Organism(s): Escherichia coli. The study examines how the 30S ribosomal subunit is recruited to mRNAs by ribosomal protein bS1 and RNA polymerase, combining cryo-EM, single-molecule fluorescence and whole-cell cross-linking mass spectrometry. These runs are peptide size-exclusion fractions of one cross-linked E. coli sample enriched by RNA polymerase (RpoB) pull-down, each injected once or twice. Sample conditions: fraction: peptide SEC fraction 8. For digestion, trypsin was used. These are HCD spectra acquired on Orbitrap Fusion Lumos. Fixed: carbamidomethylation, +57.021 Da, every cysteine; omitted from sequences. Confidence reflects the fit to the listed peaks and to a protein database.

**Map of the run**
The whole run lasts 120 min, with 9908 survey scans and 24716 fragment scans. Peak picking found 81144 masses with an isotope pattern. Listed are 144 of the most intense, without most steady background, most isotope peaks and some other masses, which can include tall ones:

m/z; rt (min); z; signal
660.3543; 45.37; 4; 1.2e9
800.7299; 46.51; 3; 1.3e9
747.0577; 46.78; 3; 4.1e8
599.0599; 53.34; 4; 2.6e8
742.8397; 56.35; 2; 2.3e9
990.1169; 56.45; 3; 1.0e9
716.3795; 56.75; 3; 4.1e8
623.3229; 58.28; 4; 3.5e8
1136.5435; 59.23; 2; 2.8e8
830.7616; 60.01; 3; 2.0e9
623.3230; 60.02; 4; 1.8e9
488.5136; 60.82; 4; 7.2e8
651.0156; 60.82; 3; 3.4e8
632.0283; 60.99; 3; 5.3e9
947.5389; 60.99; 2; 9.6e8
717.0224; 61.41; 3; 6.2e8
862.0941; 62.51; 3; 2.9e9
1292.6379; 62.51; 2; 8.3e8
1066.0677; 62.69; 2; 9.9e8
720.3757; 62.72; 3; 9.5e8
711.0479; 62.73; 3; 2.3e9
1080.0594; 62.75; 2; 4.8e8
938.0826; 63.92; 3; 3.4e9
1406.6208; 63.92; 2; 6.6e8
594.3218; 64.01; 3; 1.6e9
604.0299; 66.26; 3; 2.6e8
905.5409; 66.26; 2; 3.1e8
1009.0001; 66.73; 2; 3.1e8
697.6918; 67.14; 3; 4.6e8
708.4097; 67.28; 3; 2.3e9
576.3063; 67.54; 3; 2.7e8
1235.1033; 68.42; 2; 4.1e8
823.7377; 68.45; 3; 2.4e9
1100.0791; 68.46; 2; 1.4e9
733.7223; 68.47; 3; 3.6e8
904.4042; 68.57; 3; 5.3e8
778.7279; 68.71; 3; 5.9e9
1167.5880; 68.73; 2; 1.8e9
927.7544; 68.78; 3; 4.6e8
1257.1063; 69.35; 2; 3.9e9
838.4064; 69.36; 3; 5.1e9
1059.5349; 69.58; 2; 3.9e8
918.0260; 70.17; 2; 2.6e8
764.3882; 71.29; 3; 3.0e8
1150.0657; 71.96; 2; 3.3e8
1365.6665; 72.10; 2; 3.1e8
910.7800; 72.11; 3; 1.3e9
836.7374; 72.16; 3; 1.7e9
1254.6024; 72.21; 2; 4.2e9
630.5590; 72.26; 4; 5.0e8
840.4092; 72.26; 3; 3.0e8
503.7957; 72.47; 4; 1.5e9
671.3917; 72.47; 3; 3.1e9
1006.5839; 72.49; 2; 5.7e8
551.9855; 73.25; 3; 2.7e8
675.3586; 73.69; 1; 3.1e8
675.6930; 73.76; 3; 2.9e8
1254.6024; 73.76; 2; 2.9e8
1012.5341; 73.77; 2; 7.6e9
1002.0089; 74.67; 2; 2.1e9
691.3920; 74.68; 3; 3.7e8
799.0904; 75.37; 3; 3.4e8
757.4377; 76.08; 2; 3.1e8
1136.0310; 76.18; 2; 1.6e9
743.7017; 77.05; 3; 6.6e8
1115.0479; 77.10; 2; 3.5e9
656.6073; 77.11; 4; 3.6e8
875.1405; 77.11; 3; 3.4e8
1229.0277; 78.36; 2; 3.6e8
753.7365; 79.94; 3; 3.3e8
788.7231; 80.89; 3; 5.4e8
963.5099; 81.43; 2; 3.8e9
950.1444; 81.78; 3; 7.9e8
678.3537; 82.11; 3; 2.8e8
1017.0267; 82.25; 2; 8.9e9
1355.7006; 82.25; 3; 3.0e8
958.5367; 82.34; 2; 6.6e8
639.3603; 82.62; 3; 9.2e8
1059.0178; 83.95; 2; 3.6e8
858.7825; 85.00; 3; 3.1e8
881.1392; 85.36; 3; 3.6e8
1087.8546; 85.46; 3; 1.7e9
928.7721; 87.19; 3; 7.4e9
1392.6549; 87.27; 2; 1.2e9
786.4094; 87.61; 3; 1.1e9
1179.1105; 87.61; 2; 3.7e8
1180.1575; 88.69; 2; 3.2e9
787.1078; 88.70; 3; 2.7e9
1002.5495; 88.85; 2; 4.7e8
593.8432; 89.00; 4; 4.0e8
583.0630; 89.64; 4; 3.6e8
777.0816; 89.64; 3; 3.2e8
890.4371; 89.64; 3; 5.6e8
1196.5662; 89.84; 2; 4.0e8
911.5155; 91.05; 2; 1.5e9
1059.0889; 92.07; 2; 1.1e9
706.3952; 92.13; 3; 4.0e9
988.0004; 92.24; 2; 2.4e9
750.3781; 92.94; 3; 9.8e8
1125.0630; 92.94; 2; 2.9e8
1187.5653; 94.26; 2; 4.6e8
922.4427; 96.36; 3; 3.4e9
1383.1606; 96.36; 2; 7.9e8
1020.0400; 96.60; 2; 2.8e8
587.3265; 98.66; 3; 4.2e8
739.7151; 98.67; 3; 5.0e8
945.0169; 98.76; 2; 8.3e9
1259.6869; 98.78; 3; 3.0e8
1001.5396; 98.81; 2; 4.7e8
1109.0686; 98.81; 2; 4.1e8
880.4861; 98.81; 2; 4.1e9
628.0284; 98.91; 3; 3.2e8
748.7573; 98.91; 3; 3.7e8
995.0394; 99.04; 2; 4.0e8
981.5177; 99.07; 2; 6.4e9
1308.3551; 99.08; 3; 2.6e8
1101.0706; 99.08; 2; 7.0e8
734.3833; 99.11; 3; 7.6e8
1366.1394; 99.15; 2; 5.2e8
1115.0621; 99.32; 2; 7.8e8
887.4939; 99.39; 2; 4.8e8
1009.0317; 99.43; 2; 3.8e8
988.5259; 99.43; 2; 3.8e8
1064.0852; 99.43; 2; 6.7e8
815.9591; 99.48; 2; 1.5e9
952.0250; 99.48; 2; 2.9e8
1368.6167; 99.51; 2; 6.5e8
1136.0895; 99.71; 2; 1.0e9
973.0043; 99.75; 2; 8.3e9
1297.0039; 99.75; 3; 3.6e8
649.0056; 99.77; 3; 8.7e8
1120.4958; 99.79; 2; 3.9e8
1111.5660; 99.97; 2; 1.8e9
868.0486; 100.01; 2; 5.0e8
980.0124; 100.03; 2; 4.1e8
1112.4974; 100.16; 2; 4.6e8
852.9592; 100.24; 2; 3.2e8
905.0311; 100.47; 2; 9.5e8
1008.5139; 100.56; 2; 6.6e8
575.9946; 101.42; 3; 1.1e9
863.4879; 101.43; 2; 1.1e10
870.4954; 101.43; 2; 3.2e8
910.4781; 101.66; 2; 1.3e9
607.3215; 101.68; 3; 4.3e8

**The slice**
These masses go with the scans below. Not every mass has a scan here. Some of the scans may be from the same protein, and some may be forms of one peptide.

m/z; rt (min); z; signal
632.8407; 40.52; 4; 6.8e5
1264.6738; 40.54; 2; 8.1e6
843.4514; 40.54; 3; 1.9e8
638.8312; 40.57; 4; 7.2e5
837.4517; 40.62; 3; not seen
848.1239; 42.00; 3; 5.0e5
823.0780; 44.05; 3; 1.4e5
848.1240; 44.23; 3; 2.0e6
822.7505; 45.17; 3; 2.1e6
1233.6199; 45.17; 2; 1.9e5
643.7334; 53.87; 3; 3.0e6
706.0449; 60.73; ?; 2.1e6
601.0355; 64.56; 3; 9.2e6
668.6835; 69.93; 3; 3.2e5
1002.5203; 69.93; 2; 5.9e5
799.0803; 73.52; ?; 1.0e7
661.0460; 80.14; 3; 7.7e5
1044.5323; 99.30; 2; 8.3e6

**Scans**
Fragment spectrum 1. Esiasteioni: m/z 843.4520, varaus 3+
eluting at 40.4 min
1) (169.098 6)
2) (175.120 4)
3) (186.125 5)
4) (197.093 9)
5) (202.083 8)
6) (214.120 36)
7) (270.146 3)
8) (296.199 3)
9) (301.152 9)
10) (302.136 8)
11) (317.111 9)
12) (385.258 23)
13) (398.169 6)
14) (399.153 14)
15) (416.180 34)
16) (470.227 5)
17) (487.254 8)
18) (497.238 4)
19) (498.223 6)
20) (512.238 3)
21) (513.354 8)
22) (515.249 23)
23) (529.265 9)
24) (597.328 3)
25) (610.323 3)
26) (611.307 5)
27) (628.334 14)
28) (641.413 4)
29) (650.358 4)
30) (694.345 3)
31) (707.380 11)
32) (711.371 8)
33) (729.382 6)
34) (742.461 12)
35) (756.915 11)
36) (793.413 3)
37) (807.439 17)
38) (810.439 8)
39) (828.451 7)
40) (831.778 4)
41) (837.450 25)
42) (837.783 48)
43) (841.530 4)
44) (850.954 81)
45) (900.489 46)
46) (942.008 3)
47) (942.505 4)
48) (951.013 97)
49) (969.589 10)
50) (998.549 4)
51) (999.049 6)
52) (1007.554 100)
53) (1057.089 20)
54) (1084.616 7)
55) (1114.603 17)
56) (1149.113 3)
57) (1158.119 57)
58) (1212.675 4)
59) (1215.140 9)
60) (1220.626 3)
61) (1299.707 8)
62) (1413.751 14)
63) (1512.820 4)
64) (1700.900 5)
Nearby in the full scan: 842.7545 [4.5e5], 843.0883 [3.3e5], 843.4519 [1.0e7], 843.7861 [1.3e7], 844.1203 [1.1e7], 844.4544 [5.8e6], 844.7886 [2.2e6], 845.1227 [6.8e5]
Best hit: VNSDVLTVSTVNSQDQVTQKPLR (confident, 99%)
Identified fragments:
1) (169.098 6) = n/a
2) (175.120 4) = y1
3) (186.125 5) = a2
4) (197.093 9) = b2-NH3
5) (202.083 8) = NS internal
6) (214.120 36) = b2
7) (270.146 3) = n/a
8) (296.199 3) = n/a
9) (301.152 9) = b3
10) (302.136 8) = SDV internal
11) (317.111 9) = NSD internal
12) (385.258 23) = y3
13) (398.169 6) = b4-H2O
14) (399.153 14) = b4-NH3
15) (416.180 34) = b4
16) (470.227 5) = n/a
17) (487.254 8) = a5
18) (497.238 4) = b5-H2O
19) (498.223 6) = b5-NH3
20) (512.238 3) = n/a
21) (513.354 8) = y4
22) (515.249 23) = b5
23) (529.265 9) = n/a
24) (597.328 3) = n/a
25) (610.323 3) = b6-H2O
26) (611.307 5) = b6-NH3
27) (628.334 14) = b6
28) (641.413 4) = y5
29) (650.358 4) = y11^2
30) (694.345 3) = n/a
31) (707.380 11) = y12^2
32) (711.371 8) = b7-H2O
33) (729.382 6) = b7
34) (742.461 12) = y6
35) (756.915 11) = y13^2
36) (793.413 3) = n/a
37) (807.439 17) = y14^2
38) (810.439 8) = b8-H2O
39) (828.451 7) = b8
40) (831.778 4) = n/a
41) (837.450 25) = p-H2O^3
42) (837.783 48) = p-NH3^3
43) (841.530 4) = y7
44) (850.954 81) = y15^2
45) (900.489 46) = y16^2
46) (942.008 3) = y17-H2O^2
47) (942.505 4) = y17-NH3^2
48) (951.013 97) = y17^2
49) (969.589 10) = y8
50) (998.549 4) = y18-H2O^2
51) (999.049 6) = y18-NH3^2
52) (1007.554 100) = y18^2
53) (1057.089 20) = y19^2
54) (1084.616 7) = y9
55) (1114.603 17) = y20^2
56) (1149.113 3) = y21-H2O^2
57) (1158.119 57) = y21^2
58) (1212.675 4) = y10
59) (1215.140 9) = y22^2
60) (1220.626 3) = n/a
61) (1299.707 8) = y11
62) (1413.751 14) = y12
63) (1512.820 4) = y13
64) (1700.900 5) = y15

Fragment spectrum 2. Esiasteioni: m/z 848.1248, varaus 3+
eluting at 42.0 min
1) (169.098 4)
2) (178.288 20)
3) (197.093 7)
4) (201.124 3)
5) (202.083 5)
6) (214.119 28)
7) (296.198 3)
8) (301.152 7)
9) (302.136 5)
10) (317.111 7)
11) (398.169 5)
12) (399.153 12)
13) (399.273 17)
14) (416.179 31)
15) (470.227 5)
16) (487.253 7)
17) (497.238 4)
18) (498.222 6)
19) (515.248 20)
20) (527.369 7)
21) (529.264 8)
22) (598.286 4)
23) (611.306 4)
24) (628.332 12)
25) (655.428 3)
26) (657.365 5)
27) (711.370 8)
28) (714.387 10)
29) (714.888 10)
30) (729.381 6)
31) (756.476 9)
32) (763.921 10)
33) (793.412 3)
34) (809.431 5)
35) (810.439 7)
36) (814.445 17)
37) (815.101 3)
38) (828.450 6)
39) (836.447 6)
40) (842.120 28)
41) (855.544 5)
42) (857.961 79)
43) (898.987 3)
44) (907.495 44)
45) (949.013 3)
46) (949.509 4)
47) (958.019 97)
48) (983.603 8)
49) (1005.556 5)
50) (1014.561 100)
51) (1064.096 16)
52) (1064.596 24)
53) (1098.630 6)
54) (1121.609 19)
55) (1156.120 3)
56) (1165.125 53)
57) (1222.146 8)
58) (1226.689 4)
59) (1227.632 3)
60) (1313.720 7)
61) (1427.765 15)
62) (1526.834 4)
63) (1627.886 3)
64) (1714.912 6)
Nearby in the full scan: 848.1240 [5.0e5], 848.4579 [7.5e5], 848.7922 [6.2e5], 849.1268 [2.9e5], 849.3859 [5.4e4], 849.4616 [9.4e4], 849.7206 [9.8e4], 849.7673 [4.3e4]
Against scan 1, this peptide measures about 14.02 Da heavier. Recurring here: scan 1's b2, b3, b4, b5, b6, b7 and b8. Shifted by that mass: scan 1's y3 to 399.273, y4 to 527.369, y5 to 655.428, y6 to 756.476, y7 to 855.544.
Best hit: VNSDVLTVSTVNSQDQVTQKPLR(me) (fairly confident, 85%)
Identified fragments:
1) (169.098 4) = n/a
2) (178.288 20) = n/a
3) (197.093 7) = b2-NH3
4) (201.124 3) = TV internal
5) (202.083 5) = NS internal
6) (214.119 28) = b2
7) (296.198 3) = n/a
8) (301.152 7) = b3
9) (302.136 5) = SDV internal
10) (317.111 7) = NSD internal
11) (398.169 5) = b4-H2O
12) (399.153 12) = b4-NH3
13) (399.273 17) = y3
14) (416.179 31) = b4
15) (470.227 5) = n/a
16) (487.253 7) = a5
17) (497.238 4) = b5-H2O
18) (498.222 6) = b5-NH3
19) (515.248 20) = b5
20) (527.369 7) = y4
21) (529.264 8) = n/a
22) (598.286 4) = n/a
23) (611.306 4) = b6-NH3
24) (628.332 12) = b6
25) (655.428 3) = y5
26) (657.365 5) = y11^2
27) (711.370 8) = b7-H2O
28) (714.387 10) = y12^2
29) (714.888 10) = y12^2+i
30) (729.381 6) = b7
31) (756.476 9) = y6
32) (763.921 10) = y13^2
33) (793.412 3) = n/a
34) (809.431 5) = n/a
35) (810.439 7) = b8-H2O
36) (814.445 17) = y14^2
37) (815.101 3) = y22^3
38) (828.450 6) = b8
39) (836.447 6) = n/a
40) (842.120 28) = p-H2O^3
41) (855.544 5) = y7
42) (857.961 79) = y15^2
43) (898.987 3) = y16-NH3^2
44) (907.495 44) = y16^2
45) (949.013 3) = y17-H2O^2
46) (949.509 4) = y17-NH3^2
47) (958.019 97) = y17^2
48) (983.603 8) = y8
49) (1005.556 5) = y18-H2O^2
50) (1014.561 100) = y18^2
51) (1064.096 16) = y19^2
52) (1064.596 24) = y19^2+i
53) (1098.630 6) = y9
54) (1121.609 19) = y20^2
55) (1156.120 3) = y21-H2O^2
56) (1165.125 53) = y21^2
57) (1222.146 8) = y22^2
58) (1226.689 4) = y10
59) (1227.632 3) = n/a
60) (1313.720 7) = y11
61) (1427.765 15) = y12
62) (1526.834 4) = y13
63) (1627.886 3) = y14
64) (1714.912 6) = y15

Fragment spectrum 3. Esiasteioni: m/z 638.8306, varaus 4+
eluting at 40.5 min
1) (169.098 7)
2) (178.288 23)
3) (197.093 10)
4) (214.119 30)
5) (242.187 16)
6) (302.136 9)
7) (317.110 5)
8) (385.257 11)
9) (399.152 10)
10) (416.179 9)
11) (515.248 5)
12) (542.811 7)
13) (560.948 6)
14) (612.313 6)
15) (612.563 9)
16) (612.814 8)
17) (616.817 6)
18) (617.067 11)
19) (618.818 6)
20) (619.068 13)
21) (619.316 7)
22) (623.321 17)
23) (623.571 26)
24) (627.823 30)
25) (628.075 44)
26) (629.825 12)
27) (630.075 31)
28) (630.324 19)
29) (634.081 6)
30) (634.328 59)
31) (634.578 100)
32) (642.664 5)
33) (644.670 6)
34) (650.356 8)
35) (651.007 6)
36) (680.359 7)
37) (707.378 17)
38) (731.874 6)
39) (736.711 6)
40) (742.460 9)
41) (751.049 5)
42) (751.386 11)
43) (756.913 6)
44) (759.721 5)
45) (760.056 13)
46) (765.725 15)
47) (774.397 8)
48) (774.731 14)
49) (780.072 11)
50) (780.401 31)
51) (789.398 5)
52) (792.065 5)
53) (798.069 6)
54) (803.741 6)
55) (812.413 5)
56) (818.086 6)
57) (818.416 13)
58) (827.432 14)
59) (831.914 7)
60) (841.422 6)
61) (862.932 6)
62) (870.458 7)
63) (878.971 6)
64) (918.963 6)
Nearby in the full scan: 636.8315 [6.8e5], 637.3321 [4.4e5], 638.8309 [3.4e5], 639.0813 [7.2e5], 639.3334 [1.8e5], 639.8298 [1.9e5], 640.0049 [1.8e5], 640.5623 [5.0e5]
Best hit: unassigned

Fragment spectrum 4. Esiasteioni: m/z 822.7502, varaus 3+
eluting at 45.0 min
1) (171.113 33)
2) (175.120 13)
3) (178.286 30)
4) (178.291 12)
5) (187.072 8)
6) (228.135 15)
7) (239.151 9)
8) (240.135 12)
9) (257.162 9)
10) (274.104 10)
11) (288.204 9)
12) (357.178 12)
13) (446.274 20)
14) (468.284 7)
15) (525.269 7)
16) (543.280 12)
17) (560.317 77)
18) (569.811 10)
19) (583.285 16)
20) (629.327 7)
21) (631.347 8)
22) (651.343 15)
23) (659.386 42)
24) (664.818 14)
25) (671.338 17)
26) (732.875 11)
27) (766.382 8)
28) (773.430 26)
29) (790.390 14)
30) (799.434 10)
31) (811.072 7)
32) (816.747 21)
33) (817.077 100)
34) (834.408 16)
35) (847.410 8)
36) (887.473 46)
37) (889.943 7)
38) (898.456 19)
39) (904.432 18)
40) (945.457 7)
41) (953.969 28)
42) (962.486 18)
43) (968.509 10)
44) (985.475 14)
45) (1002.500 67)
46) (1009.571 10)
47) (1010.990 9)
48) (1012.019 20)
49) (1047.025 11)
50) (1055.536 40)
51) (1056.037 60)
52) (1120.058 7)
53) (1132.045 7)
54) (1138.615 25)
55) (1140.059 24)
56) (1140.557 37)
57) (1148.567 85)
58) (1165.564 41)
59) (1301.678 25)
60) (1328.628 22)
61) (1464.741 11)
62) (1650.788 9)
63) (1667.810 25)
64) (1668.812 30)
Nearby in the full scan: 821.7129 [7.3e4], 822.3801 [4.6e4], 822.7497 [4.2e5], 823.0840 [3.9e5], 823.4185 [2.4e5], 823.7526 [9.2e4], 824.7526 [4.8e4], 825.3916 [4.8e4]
Best hit: AVGESVQKPLEYYDNNVNGTLR (confident, 99%)
Identified fragments:
1) (171.113 33) = b2
2) (175.120 13) = y1
3) (178.286 30) = n/a
4) (178.291 12) = n/a
5) (187.072 8) = GE internal
6) (228.135 15) = b3
7) (239.151 9) = n/a
8) (240.135 12) = n/a
9) (257.162 9) = QK internal
10) (274.104 10) = GES internal
11) (288.204 9) = y2
12) (357.178 12) = b4
13) (446.274 20) = y4
14) (468.284 7) = KPLE internal
15) (525.269 7) = b6-H2O
16) (543.280 12) = b6
17) (560.317 77) = y5
18) (569.811 10) = b11^2
19) (583.285 16) = y10^2
20) (629.327 7) = n/a
21) (631.347 8) = n/a
22) (651.343 15) = b12^2
23) (659.386 42) = y6
24) (664.818 14) = y11^2
25) (671.338 17) = b7
26) (732.875 11) = b13^2
27) (766.382 8) = n/a
28) (773.430 26) = y7
29) (790.390 14) = b14^2
30) (799.434 10) = b8
31) (811.072 7) = n/a
32) (816.747 21) = p-H2O^3
33) (817.077 100) = p-NH3^3
34) (834.408 16) = y14^2
35) (847.410 8) = b15^2
36) (887.473 46) = y8
37) (889.943 7) = y15-NH3^2
38) (898.456 19) = y15^2
39) (904.432 18) = b16^2
40) (945.457 7) = b17-NH3^2
41) (953.969 28) = b17^2
42) (962.486 18) = y16^2
43) (968.509 10) = n/a
44) (985.475 14) = y9-NH3
45) (1002.500 67) = y9
46) (1009.571 10) = b10
47) (1010.990 9) = b18^2
48) (1012.019 20) = y17^2
49) (1047.025 11) = y18-NH3^2
50) (1055.536 40) = y18^2
51) (1056.037 60) = y18^2+i
52) (1120.058 7) = y19^2
53) (1132.045 7) = n/a
54) (1138.615 25) = b11
55) (1140.059 24) = y20-NH3^2
56) (1140.557 37) = y20-NH3^2+i
57) (1148.567 85) = y20^2
58) (1165.564 41) = y10
59) (1301.678 25) = b12
60) (1328.628 22) = y11
61) (1464.741 11) = b13
62) (1650.788 9) = y14-NH3
63) (1667.810 25) = y14
64) (1668.812 30) = y14+i

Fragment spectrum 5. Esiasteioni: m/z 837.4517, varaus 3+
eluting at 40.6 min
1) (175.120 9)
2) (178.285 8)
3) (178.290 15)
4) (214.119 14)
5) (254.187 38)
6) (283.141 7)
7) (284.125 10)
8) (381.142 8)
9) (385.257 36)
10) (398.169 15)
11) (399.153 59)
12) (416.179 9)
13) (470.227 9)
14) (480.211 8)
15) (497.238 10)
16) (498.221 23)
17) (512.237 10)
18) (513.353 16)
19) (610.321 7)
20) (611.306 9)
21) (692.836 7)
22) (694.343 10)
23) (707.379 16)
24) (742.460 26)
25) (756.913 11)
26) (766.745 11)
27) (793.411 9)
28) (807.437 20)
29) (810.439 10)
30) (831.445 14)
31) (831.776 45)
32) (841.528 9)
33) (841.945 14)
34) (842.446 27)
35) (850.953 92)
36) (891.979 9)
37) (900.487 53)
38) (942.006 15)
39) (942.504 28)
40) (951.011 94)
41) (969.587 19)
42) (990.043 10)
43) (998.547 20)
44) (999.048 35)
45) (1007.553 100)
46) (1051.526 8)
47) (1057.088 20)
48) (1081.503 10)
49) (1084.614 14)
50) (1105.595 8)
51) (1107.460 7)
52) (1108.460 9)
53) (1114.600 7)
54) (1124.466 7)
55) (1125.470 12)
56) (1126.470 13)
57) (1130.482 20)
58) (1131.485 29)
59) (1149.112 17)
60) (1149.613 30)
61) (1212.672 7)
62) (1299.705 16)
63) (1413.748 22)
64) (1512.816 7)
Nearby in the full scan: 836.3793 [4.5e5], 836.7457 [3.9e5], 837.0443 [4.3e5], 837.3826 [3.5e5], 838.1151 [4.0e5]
Relative to scan 1, this peptide measures about 18.00 Da lighter. Recurring here: scan 1's y13, y13^2, y14^2, y15^2, y16^2, y17^2, y18^2 and y19^2. Moved by the same mass, divided by the ion's charge: that scan's b4 to 398.169, b5 to 497.238, b6 to 610.321, b8 to 810.439, y20^2 to 1105.595.
Best hit: VNSD(-h2o)VLTVSTVNSQDQVTQKPLR (leaning, 70%); VNS(-h2o)DVLTVSTVNSQDQVTQKPLR (doubtful, 20%)
The doubt is over which residue is modified.
Identified fragments for the first candidate:
1) (175.120 9) = y1
2) (178.285 8) = n/a
3) (178.290 15) = n/a
4) (214.119 14) = b2
5) (254.187 38) = n/a
6) (283.141 7) = b3-H2O
7) (284.125 10) = b3-NH3
8) (381.142 8) = b4-NH3
9) (385.257 36) = y3
10) (398.169 15) = b4
11) (399.153 59) = n/a
12) (416.179 9) = n/a
13) (470.227 9) = n/a
14) (480.211 8) = b5-NH3
15) (497.238 10) = b5
16) (498.221 23) = n/a
17) (512.237 10) = n/a
18) (513.353 16) = y4
19) (610.321 7) = b6
20) (611.306 9) = n/a
21) (692.836 7) = n/a
22) (694.343 10) = b7-NH3
23) (707.379 16) = y12^2
24) (742.460 26) = y6
25) (756.913 11) = y13^2
26) (766.745 11) = n/a
27) (793.411 9) = b8-NH3
28) (807.437 20) = y14^2
29) (810.439 10) = b8
30) (831.445 14) = p-H2O^3
31) (831.776 45) = p-NH3^3
32) (841.528 9) = y7
33) (841.945 14) = y15-H2O^2
34) (842.446 27) = y15-NH3^2
35) (850.953 92) = y15^2
36) (891.979 9) = y16-NH3^2
37) (900.487 53) = y16^2
38) (942.006 15) = y17-H2O^2
39) (942.504 28) = y17-NH3^2
40) (951.011 94) = y17^2
41) (969.587 19) = y8
42) (990.043 10) = n/a
43) (998.547 20) = y18-H2O^2
44) (999.048 35) = y18-NH3^2
45) (1007.553 100) = y18^2
46) (1051.526 8) = n/a
47) (1057.088 20) = y19^2
48) (1081.503 10) = n/a
49) (1084.614 14) = y9
50) (1105.595 8) = y20^2
51) (1107.460 7) = n/a
52) (1108.460 9) = n/a
53) (1114.600 7) = n/a
54) (1124.466 7) = n/a
55) (1125.470 12) = n/a
56) (1126.470 13) = n/a
57) (1130.482 20) = n/a
58) (1131.485 29) = n/a
59) (1149.112 17) = y21^2
60) (1149.613 30) = y21^2+i
61) (1212.672 7) = y10
62) (1299.705 16) = y11
63) (1413.748 22) = y12
64) (1512.816 7) = y13

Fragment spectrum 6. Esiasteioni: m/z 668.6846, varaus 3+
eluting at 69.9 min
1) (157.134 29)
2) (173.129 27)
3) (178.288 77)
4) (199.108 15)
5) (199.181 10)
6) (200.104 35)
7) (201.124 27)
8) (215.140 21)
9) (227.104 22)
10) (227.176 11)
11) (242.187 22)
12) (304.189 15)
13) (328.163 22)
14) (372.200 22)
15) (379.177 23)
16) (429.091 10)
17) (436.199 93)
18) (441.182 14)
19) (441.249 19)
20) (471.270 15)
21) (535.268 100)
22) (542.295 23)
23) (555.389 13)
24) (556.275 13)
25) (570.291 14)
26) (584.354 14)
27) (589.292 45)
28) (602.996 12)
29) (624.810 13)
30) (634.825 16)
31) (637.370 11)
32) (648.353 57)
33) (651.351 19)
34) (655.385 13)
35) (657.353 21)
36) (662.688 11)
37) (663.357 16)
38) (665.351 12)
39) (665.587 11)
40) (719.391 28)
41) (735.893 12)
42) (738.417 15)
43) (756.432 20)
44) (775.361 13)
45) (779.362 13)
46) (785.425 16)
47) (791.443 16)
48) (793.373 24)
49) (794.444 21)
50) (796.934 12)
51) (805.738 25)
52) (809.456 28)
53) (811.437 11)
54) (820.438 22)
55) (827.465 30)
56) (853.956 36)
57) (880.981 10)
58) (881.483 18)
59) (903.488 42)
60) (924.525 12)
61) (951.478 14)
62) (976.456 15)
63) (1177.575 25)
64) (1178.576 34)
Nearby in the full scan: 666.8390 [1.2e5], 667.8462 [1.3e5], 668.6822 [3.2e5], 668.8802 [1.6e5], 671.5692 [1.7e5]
Best hit: AQQLTLTAPEMTALVGGM(ox)R (confident, 99%)
Identified fragments:
1) (157.134 29) = n/a
2) (173.129 27) = n/a
3) (178.288 77) = n/a
4) (199.108 15) = PE-CO internal
5) (199.181 10) = n/a
6) (200.104 35) = b2
7) (201.124 27) = n/a
8) (215.140 21) = LT internal
9) (227.104 22) = PE internal
10) (227.176 11) = n/a
11) (242.187 22) = n/a
12) (304.189 15) = n/a
13) (328.163 22) = b3
14) (372.200 22) = y4-CH4SO
15) (379.177 23) = y3
16) (429.091 10) = n/a
17) (436.199 93) = y4
18) (441.182 14) = n/a
19) (441.249 19) = b4
20) (471.270 15) = y5-CH4SO
21) (535.268 100) = y5
22) (542.295 23) = b5
23) (555.389 13) = n/a
24) (556.275 13) = n/a
25) (570.291 14) = n/a
26) (584.354 14) = y6-CH4SO
27) (589.292 45) = y11^2
28) (602.996 12) = n/a
29) (624.810 13) = y12^2
30) (634.825 16) = n/a
31) (637.370 11) = b6-H2O
32) (648.353 57) = y6
33) (651.351 19) = n/a
34) (655.385 13) = b6
35) (657.353 21) = n/a
36) (662.688 11) = n/a
37) (663.357 16) = n/a
38) (665.351 12) = n/a
39) (665.587 11) = n/a
40) (719.391 28) = y7
41) (735.893 12) = n/a
42) (738.417 15) = b7-H2O
43) (756.432 20) = b7
44) (775.361 13) = n/a
45) (779.362 13) = n/a
46) (785.425 16) = n/a
47) (791.443 16) = n/a
48) (793.373 24) = n/a
49) (794.444 21) = n/a
50) (796.934 12) = n/a
51) (805.738 25) = n/a
52) (809.456 28) = b8-H2O
53) (811.437 11) = n/a
54) (820.438 22) = y8
55) (827.465 30) = b8
56) (853.956 36) = n/a
57) (880.981 10) = n/a
58) (881.483 18) = n/a
59) (903.488 42) = n/a
60) (924.525 12) = b9
61) (951.478 14) = y9
62) (976.456 15) = n/a
63) (1177.575 25) = y11
64) (1178.576 34) = y11+i

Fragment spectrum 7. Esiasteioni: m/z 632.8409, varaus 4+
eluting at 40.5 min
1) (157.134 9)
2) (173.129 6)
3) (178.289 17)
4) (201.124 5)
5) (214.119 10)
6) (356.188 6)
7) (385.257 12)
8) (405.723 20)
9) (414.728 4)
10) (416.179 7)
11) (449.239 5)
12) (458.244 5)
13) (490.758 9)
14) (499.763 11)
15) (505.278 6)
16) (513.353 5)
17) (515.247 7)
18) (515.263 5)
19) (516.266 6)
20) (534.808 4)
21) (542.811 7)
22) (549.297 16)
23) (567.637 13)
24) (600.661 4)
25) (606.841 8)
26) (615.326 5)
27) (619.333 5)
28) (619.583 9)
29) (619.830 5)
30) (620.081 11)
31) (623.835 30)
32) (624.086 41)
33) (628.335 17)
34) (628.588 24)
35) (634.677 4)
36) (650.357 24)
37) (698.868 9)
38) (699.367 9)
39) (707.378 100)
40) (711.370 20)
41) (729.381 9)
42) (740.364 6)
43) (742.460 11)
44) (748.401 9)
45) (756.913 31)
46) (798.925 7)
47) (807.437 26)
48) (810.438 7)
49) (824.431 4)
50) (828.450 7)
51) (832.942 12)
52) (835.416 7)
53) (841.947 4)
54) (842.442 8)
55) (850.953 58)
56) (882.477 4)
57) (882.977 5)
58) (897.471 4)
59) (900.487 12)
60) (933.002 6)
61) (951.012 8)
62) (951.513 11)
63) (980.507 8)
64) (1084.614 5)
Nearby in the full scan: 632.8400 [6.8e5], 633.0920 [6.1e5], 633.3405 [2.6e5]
Same neutral mass as scan 1, in a different charge state and at about the same time. Shared peaks include scan 1's y9, y11^2, y12^2, y13^2, y14^2, y15^2, y16^2 and y17^2.
Best hit: VNSDVLTVSTVNSQDQVTQKPLR (confident, 99%)
Identified fragments:
1) (157.134 9) = n/a
2) (173.129 6) = TV-CO internal
3) (178.289 17) = n/a
4) (201.124 5) = TV internal
5) (214.119 10) = b2
6) (356.188 6) = n/a
7) (385.257 12) = y3
8) (405.723 20) = n/a
9) (414.728 4) = n/a
10) (416.179 7) = b4
11) (449.239 5) = n/a
12) (458.244 5) = n/a
13) (490.758 9) = n/a
14) (499.763 11) = n/a
15) (505.278 6) = n/a
16) (513.353 5) = y4
17) (515.247 7) = b5
18) (515.263 5) = n/a
19) (516.266 6) = n/a
20) (534.808 4) = n/a
21) (542.811 7) = y9^2
22) (549.297 16) = n/a
23) (567.637 13) = y15^3
24) (600.661 4) = y16^3
25) (606.841 8) = y10^2
26) (615.326 5) = n/a
27) (619.333 5) = n/a
28) (619.583 9) = n/a
29) (619.830 5) = n/a
30) (620.081 11) = n/a
31) (623.835 30) = n/a
32) (624.086 41) = n/a
33) (628.335 17) = b6
34) (628.588 24) = p-NH3^4
35) (634.677 4) = n/a
36) (650.357 24) = y11^2
37) (698.868 9) = y12-NH3^2
38) (699.367 9) = y12-NH3^2+i
39) (707.378 100) = y12^2
40) (711.370 20) = b7-H2O
41) (729.381 9) = b7
42) (740.364 6) = n/a
43) (742.460 11) = y6
44) (748.401 9) = y13-NH3^2
45) (756.913 31) = y13^2
46) (798.925 7) = y14-NH3^2
47) (807.437 26) = y14^2
48) (810.438 7) = n/a
49) (824.431 4) = n/a
50) (828.450 7) = b8
51) (832.942 12) = n/a
52) (835.416 7) = n/a
53) (841.947 4) = y15-H2O^2
54) (842.442 8) = y15-NH3^2
55) (850.953 58) = y15^2
56) (882.477 4) = n/a
57) (882.977 5) = n/a
58) (897.471 4) = b9-H2O
59) (900.487 12) = y16^2
60) (933.002 6) = n/a
61) (951.012 8) = y17^2
62) (951.513 11) = y17^2+i
63) (980.507 8) = n/a
64) (1084.614 5) = y9

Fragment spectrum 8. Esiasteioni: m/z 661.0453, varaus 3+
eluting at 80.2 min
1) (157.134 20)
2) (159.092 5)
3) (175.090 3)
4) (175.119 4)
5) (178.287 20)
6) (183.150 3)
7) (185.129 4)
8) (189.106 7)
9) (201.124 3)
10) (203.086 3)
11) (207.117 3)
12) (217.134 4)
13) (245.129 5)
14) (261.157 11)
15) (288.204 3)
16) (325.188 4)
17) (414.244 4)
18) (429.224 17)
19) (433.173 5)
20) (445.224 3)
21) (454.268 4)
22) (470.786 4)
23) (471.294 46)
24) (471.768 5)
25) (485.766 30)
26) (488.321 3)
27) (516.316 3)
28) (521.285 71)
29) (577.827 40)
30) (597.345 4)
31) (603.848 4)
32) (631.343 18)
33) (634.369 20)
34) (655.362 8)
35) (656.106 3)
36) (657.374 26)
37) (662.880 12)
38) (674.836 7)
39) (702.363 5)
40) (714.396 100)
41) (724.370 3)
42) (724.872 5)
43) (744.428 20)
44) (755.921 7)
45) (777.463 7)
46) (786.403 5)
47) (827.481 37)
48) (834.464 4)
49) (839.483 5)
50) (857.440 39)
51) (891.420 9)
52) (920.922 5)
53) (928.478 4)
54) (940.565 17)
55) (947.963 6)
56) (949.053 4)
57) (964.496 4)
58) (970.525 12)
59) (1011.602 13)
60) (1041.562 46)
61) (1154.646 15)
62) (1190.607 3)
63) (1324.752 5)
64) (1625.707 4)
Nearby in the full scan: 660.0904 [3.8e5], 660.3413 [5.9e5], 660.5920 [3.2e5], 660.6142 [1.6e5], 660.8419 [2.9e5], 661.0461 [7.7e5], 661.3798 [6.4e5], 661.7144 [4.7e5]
Best hit: AMGGKPIMAIAILGWPINK (confident, 99%)
Identified fragments:
1) (157.134 20) = AI-CO internal
2) (159.092 5) = W immonium
3) (175.090 3) = a2
4) (175.119 4) = n/a
5) (178.287 20) = n/a
6) (183.150 3) = n/a
7) (185.129 4) = AI internal
8) (189.106 7) = n/a
9) (201.124 3) = n/a
10) (203.086 3) = b2
11) (207.117 3) = n/a
12) (217.134 4) = n/a
13) (245.129 5) = n/a
14) (261.157 11) = y2
15) (288.204 3) = n/a
16) (325.188 4) = PIN internal
17) (414.244 4) = y7^2
18) (429.224 17) = b9^2
19) (433.173 5) = n/a
20) (445.224 3) = b5
21) (454.268 4) = y4-NH3
22) (470.786 4) = y8^2
23) (471.294 46) = y4
24) (471.768 5) = n/a
25) (485.766 30) = b10^2
26) (488.321 3) = n/a
27) (516.316 3) = n/a
28) (521.285 71) = b11^2
29) (577.827 40) = b12^2
30) (597.345 4) = PIMAIA internal
31) (603.848 4) = n/a
32) (631.343 18) = n/a
33) (634.369 20) = b13^2
34) (655.362 8) = b7
35) (656.106 3) = n/a
36) (657.374 26) = y5
37) (662.880 12) = b14^2
38) (674.836 7) = n/a
39) (702.363 5) = n/a
40) (714.396 100) = y6
41) (724.370 3) = n/a
42) (724.872 5) = n/a
43) (744.428 20) = n/a
44) (755.921 7) = b15^2
45) (777.463 7) = n/a
46) (786.403 5) = b8
47) (827.481 37) = y7
48) (834.464 4) = n/a
49) (839.483 5) = n/a
50) (857.440 39) = b9
51) (891.420 9) = n/a
52) (920.922 5) = n/a
53) (928.478 4) = n/a
54) (940.565 17) = y8
55) (947.963 6) = n/a
56) (949.053 4) = n/a
57) (964.496 4) = n/a
58) (970.525 12) = b10
59) (1011.602 13) = y9
60) (1041.562 46) = b11
61) (1154.646 15) = b12
62) (1190.607 3) = n/a
63) (1324.752 5) = b14
64) (1625.707 4) = n/a

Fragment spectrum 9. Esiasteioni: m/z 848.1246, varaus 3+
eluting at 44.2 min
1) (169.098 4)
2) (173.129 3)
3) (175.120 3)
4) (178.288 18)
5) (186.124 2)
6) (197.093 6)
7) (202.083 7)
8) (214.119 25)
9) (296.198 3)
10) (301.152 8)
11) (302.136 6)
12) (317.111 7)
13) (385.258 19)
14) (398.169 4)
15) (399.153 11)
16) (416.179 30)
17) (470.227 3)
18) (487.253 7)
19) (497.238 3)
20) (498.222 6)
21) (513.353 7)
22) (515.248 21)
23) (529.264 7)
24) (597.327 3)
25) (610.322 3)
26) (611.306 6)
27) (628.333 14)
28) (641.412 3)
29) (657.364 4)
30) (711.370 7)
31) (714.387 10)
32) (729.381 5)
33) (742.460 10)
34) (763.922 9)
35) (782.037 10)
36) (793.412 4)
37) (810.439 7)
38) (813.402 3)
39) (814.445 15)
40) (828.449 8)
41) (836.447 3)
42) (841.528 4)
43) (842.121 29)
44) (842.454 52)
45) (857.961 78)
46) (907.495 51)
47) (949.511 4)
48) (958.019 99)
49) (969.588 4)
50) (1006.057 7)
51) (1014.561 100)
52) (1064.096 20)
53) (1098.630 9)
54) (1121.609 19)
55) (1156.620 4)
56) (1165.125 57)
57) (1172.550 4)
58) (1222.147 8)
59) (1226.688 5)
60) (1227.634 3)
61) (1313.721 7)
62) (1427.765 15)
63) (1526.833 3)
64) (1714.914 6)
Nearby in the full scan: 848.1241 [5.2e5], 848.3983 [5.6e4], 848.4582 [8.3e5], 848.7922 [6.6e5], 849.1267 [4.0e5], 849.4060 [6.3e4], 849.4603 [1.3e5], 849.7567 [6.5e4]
Best hit: no confident match

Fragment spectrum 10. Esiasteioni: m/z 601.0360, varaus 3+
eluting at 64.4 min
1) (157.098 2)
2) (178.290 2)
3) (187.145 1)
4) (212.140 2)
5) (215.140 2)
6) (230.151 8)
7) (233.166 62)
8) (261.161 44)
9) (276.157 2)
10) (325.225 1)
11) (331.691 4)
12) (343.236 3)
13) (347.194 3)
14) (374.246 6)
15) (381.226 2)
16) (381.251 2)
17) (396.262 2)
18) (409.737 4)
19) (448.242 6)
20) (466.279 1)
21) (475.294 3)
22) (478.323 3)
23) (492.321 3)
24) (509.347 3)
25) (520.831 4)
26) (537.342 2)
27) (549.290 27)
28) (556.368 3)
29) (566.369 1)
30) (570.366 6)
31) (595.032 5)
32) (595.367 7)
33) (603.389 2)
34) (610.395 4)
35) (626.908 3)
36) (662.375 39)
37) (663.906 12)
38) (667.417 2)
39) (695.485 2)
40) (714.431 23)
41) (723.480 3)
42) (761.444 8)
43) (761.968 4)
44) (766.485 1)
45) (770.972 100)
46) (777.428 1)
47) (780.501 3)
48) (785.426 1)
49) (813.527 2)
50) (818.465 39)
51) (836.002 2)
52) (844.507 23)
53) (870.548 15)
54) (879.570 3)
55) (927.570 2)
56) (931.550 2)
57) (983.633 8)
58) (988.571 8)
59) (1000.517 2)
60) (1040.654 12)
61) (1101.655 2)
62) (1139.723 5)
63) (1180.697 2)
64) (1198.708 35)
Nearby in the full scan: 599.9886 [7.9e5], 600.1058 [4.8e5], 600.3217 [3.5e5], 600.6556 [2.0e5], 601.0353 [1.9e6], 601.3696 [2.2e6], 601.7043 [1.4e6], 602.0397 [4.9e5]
Best hit: LFLTKPLGIGVLTTAEK (confident, 99%)
Identified fragments:
1) (157.098 2) = GV internal
2) (178.290 2) = n/a
3) (187.145 1) = LT-CO internal
4) (212.140 2) = TK-H2O internal
5) (215.140 2) = LT internal
6) (230.151 8) = TK internal
7) (233.166 62) = a2
8) (261.161 44) = b2
9) (276.157 2) = y2
10) (325.225 1) = LTK-H2O internal
11) (331.691 4) = y6^2
12) (343.236 3) = LTK internal
13) (347.194 3) = y3
14) (374.246 6) = b3
15) (381.226 2) = y7^2
16) (381.251 2) = PLGI internal
17) (396.262 2) = KPLG internal
18) (409.737 4) = y8^2
19) (448.242 6) = y4
20) (466.279 1) = y9^2
21) (475.294 3) = b4
22) (478.323 3) = n/a
23) (492.321 3) = b9^2
24) (509.347 3) = n/a
25) (520.831 4) = b10^2
26) (537.342 2) = PLGIGV internal
27) (549.290 27) = y5
28) (556.368 3) = n/a
29) (566.369 1) = n/a
30) (570.366 6) = b11^2
31) (595.032 5) = p-H2O^3
32) (595.367 7) = p-H2O^3+i
33) (603.389 2) = b5
34) (610.395 4) = n/a
35) (626.908 3) = b12^2
36) (662.375 39) = y6
37) (663.906 12) = y13^2
38) (667.417 2) = n/a
39) (695.485 2) = n/a
40) (714.431 23) = y14^2
41) (723.480 3) = n/a
42) (761.444 8) = y7
43) (761.968 4) = y15-H2O^2
44) (766.485 1) = n/a
45) (770.972 100) = y15^2
46) (777.428 1) = n/a
47) (780.501 3) = n/a
48) (785.426 1) = n/a
49) (813.527 2) = b7
50) (818.465 39) = y8
51) (836.002 2) = n/a
52) (844.507 23) = y16^2
53) (870.548 15) = b8
54) (879.570 3) = n/a
55) (927.570 2) = n/a
56) (931.550 2) = y9
57) (983.633 8) = b9
58) (988.571 8) = y10
59) (1000.517 2) = n/a
60) (1040.654 12) = b10
61) (1101.655 2) = y11
62) (1139.723 5) = b11
63) (1180.697 2) = y12-H2O
64) (1198.708 35) = y12

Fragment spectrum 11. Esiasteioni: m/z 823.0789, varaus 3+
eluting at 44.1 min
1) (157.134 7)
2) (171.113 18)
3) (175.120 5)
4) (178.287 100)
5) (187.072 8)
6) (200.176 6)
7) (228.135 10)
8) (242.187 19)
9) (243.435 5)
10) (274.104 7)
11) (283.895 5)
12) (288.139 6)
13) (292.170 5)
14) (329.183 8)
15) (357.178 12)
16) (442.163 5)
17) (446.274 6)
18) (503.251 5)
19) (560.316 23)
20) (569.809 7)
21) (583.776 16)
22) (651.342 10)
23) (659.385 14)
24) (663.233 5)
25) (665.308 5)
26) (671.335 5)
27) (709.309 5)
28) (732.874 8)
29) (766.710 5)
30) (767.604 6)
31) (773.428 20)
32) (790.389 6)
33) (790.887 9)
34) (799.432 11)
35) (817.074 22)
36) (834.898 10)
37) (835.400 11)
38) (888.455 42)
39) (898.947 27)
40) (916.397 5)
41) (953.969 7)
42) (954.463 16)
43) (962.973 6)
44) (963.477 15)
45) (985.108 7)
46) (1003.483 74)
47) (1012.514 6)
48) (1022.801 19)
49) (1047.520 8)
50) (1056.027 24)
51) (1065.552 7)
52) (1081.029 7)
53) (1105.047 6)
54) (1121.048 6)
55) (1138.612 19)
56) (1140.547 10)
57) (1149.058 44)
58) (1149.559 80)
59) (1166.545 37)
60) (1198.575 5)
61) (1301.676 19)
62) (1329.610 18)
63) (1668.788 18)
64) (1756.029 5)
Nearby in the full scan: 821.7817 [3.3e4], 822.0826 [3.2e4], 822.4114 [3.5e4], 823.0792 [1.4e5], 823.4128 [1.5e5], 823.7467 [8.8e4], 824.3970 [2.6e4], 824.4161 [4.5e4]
Compared with scan 4, the neutral mass is about 0.99 Da heavier. The peaks in common include scan 4's b12^2, b13^2, b14^2, y1, y4, y5, y6 and y7. Shifted by that mass, divided by the ion's charge: scan 4's b17^2 to 954.463, y8 to 888.455, y9 to 1003.483, y10 to 1166.545, y10^2 to 583.776.
Best hit: AVGESVQKPLEYYDN(deam)NVNGTLR (fairly confident, 95%)
Identified fragments:
1) (157.134 7) = n/a
2) (171.113 18) = b2
3) (175.120 5) = y1
4) (178.287 100) = n/a
5) (187.072 8) = GE internal
6) (200.176 6) = n/a
7) (228.135 10) = b3
8) (242.187 19) = n/a
9) (243.435 5) = n/a
10) (274.104 7) = GES internal
11) (283.895 5) = n/a
12) (288.139 6) = n/a
13) (292.170 5) = n/a
14) (329.183 8) = a4
15) (357.178 12) = b4
16) (442.163 5) = YYD internal
17) (446.274 6) = y4
18) (503.251 5) = PLEY internal
19) (560.316 23) = y5
20) (569.809 7) = b11^2
21) (583.776 16) = y10^2
22) (651.342 10) = b12^2
23) (659.385 14) = y6
24) (663.233 5) = n/a
25) (665.308 5) = y11^2
26) (671.335 5) = b7
27) (709.309 5) = n/a
28) (732.874 8) = b13^2
29) (766.710 5) = n/a
30) (767.604 6) = n/a
31) (773.428 20) = y7
32) (790.389 6) = b14^2
33) (790.887 9) = b14^2+i
34) (799.432 11) = b8
35) (817.074 22) = p-H2O^3
36) (834.898 10) = y14^2
37) (835.400 11) = y14^2+i
38) (888.455 42) = y8
39) (898.947 27) = y15^2
40) (916.397 5) = n/a
41) (953.969 7) = y16-H2O^2
42) (954.463 16) = b17^2
43) (962.973 6) = y16^2
44) (963.477 15) = n/a
45) (985.108 7) = n/a
46) (1003.483 74) = y9
47) (1012.514 6) = y17^2
48) (1022.801 19) = n/a
49) (1047.520 8) = y18-NH3^2
50) (1056.027 24) = y18^2
51) (1065.552 7) = n/a
52) (1081.029 7) = n/a
53) (1105.047 6) = n/a
54) (1121.048 6) = n/a
55) (1138.612 19) = b11
56) (1140.547 10) = y20-NH3^2
57) (1149.058 44) = y20^2
58) (1149.559 80) = y20^2+i
59) (1166.545 37) = y10
60) (1198.575 5) = n/a
61) (1301.676 19) = b12
62) (1329.610 18) = y11
63) (1668.788 18) = y14
64) (1756.029 5) = n/a

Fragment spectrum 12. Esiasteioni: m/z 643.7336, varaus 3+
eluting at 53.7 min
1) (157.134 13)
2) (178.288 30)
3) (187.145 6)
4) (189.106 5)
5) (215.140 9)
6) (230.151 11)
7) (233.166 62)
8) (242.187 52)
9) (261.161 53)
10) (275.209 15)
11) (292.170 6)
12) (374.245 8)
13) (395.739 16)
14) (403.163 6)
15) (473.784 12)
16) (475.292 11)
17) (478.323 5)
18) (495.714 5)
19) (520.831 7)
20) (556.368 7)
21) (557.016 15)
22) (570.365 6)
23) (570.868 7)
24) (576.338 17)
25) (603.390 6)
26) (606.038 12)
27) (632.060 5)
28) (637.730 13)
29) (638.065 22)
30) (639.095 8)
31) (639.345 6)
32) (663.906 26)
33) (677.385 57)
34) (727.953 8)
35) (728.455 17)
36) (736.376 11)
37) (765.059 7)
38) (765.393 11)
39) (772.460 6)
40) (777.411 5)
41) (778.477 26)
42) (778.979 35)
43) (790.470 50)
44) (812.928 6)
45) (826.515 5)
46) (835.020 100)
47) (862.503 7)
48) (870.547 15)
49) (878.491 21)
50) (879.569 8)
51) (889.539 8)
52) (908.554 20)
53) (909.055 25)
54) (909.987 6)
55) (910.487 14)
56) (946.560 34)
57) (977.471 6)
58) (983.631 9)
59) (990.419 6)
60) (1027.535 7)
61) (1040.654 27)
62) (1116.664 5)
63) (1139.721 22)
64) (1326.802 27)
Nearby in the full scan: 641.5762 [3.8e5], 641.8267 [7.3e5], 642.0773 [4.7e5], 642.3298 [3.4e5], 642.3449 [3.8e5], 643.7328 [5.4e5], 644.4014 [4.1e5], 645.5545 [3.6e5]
Relative to scan 10, the neutral mass is about 128.09 Da heavier. The peaks in common include scan 10's b4, b5, b8, b9, b10, b10^2, b11 and b11^2. Shifted by that mass, divided by the ion's charge: that scan's y4 to 576.338 (y5 here), y5 to 677.385 (y6 here), y6 to 790.470 (y7 here), y6^2 to 395.739 (y7^2 here), y7 to 889.539 (y8 here).
Best hit: LFLTKPLGIGVLTTAEKK (confident, 99%)
Identified fragments:
1) (157.134 13) = n/a
2) (178.288 30) = n/a
3) (187.145 6) = LT-CO internal
4) (189.106 5) = n/a
5) (215.140 9) = LT internal
6) (230.151 11) = TK internal
7) (233.166 62) = a2
8) (242.187 52) = n/a
9) (261.161 53) = b2
10) (275.209 15) = y2
11) (292.170 6) = n/a
12) (374.245 8) = b3
13) (395.739 16) = y7^2
14) (403.163 6) = n/a
15) (473.784 12) = y9^2
16) (475.292 11) = b4
17) (478.323 5) = n/a
18) (495.714 5) = n/a
19) (520.831 7) = b10^2
20) (556.368 7) = n/a
21) (557.016 15) = y16^3
22) (570.365 6) = b11^2
23) (570.868 7) = b11^2+i
24) (576.338 17) = y5
25) (603.390 6) = b5
26) (606.038 12) = y17^3
27) (632.060 5) = n/a
28) (637.730 13) = p-H2O^3
29) (638.065 22) = p-H2O^3+i
30) (639.095 8) = n/a
31) (639.345 6) = n/a
32) (663.906 26) = y13^2
33) (677.385 57) = y6
34) (727.953 8) = b14^2
35) (728.455 17) = n/a
36) (736.376 11) = n/a
37) (765.059 7) = n/a
38) (765.393 11) = n/a
39) (772.460 6) = y7-H2O
40) (777.411 5) = n/a
41) (778.477 26) = y15^2
42) (778.979 35) = y15^2+i
43) (790.470 50) = y7
44) (812.928 6) = n/a
45) (826.515 5) = n/a
46) (835.020 100) = y16^2
47) (862.503 7) = n/a
48) (870.547 15) = b8
49) (878.491 21) = n/a
50) (879.569 8) = n/a
51) (889.539 8) = y8
52) (908.554 20) = y17^2
53) (909.055 25) = y17^2+i
54) (909.987 6) = n/a
55) (910.487 14) = n/a
56) (946.560 34) = y9
57) (977.471 6) = n/a
58) (983.631 9) = b9
59) (990.419 6) = n/a
60) (1027.535 7) = n/a
61) (1040.654 27) = b10
62) (1116.664 5) = y11
63) (1139.721 22) = b11
64) (1326.802 27) = y13

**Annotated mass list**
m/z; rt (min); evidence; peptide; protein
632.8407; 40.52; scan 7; VNSDVLTVSTVNSQDQVTQKPLR; fis
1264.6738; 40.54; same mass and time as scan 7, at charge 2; VNSDVLTVSTVNSQDQVTQKPLR; fis
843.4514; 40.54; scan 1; VNSDVLTVSTVNSQDQVTQKPLR; fis
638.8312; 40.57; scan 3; no label; -
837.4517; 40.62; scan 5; VNSD(-h2o)VLTVSTVNSQDQVTQKPLR (site uncertain); fis
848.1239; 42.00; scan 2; VNSDVLTVSTVNSQDQVTQKPLR(me); fis
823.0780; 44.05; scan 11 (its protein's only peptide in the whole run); AVGESVQKPLEYYDN(deam)NVNGTLR; galE (rests on one peptide)
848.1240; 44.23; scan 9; no label; -
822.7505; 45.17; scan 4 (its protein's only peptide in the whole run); AVGESVQKPLEYYDNNVNGTLR; galE (rests on one peptide)
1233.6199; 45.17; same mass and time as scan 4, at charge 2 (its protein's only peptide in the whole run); AVGESVQKPLEYYDNNVNGTLR; galE (rests on one peptide)
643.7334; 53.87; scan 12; LFLTKPLGIGVLTTAEKK; selD
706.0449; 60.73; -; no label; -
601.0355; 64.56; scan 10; LFLTKPLGIGVLTTAEK; selD
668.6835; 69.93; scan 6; AQQLTLTAPEMTALVGGM(ox)R; katG1 (or a close relative)
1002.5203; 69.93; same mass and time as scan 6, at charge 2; AQQLTLTAPEMTALVGGM(ox)R; katG1 (or a close relative)
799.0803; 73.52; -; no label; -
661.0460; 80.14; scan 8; AMGGKPIMAIAILGWPINK; selD
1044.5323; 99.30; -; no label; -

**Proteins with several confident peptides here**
- Scans 8, 10 and 12: 3 peptides of Selenide, water dikinase (selD, P66794). These scans cover residues 94-112 and 174-191 of its 347 residues.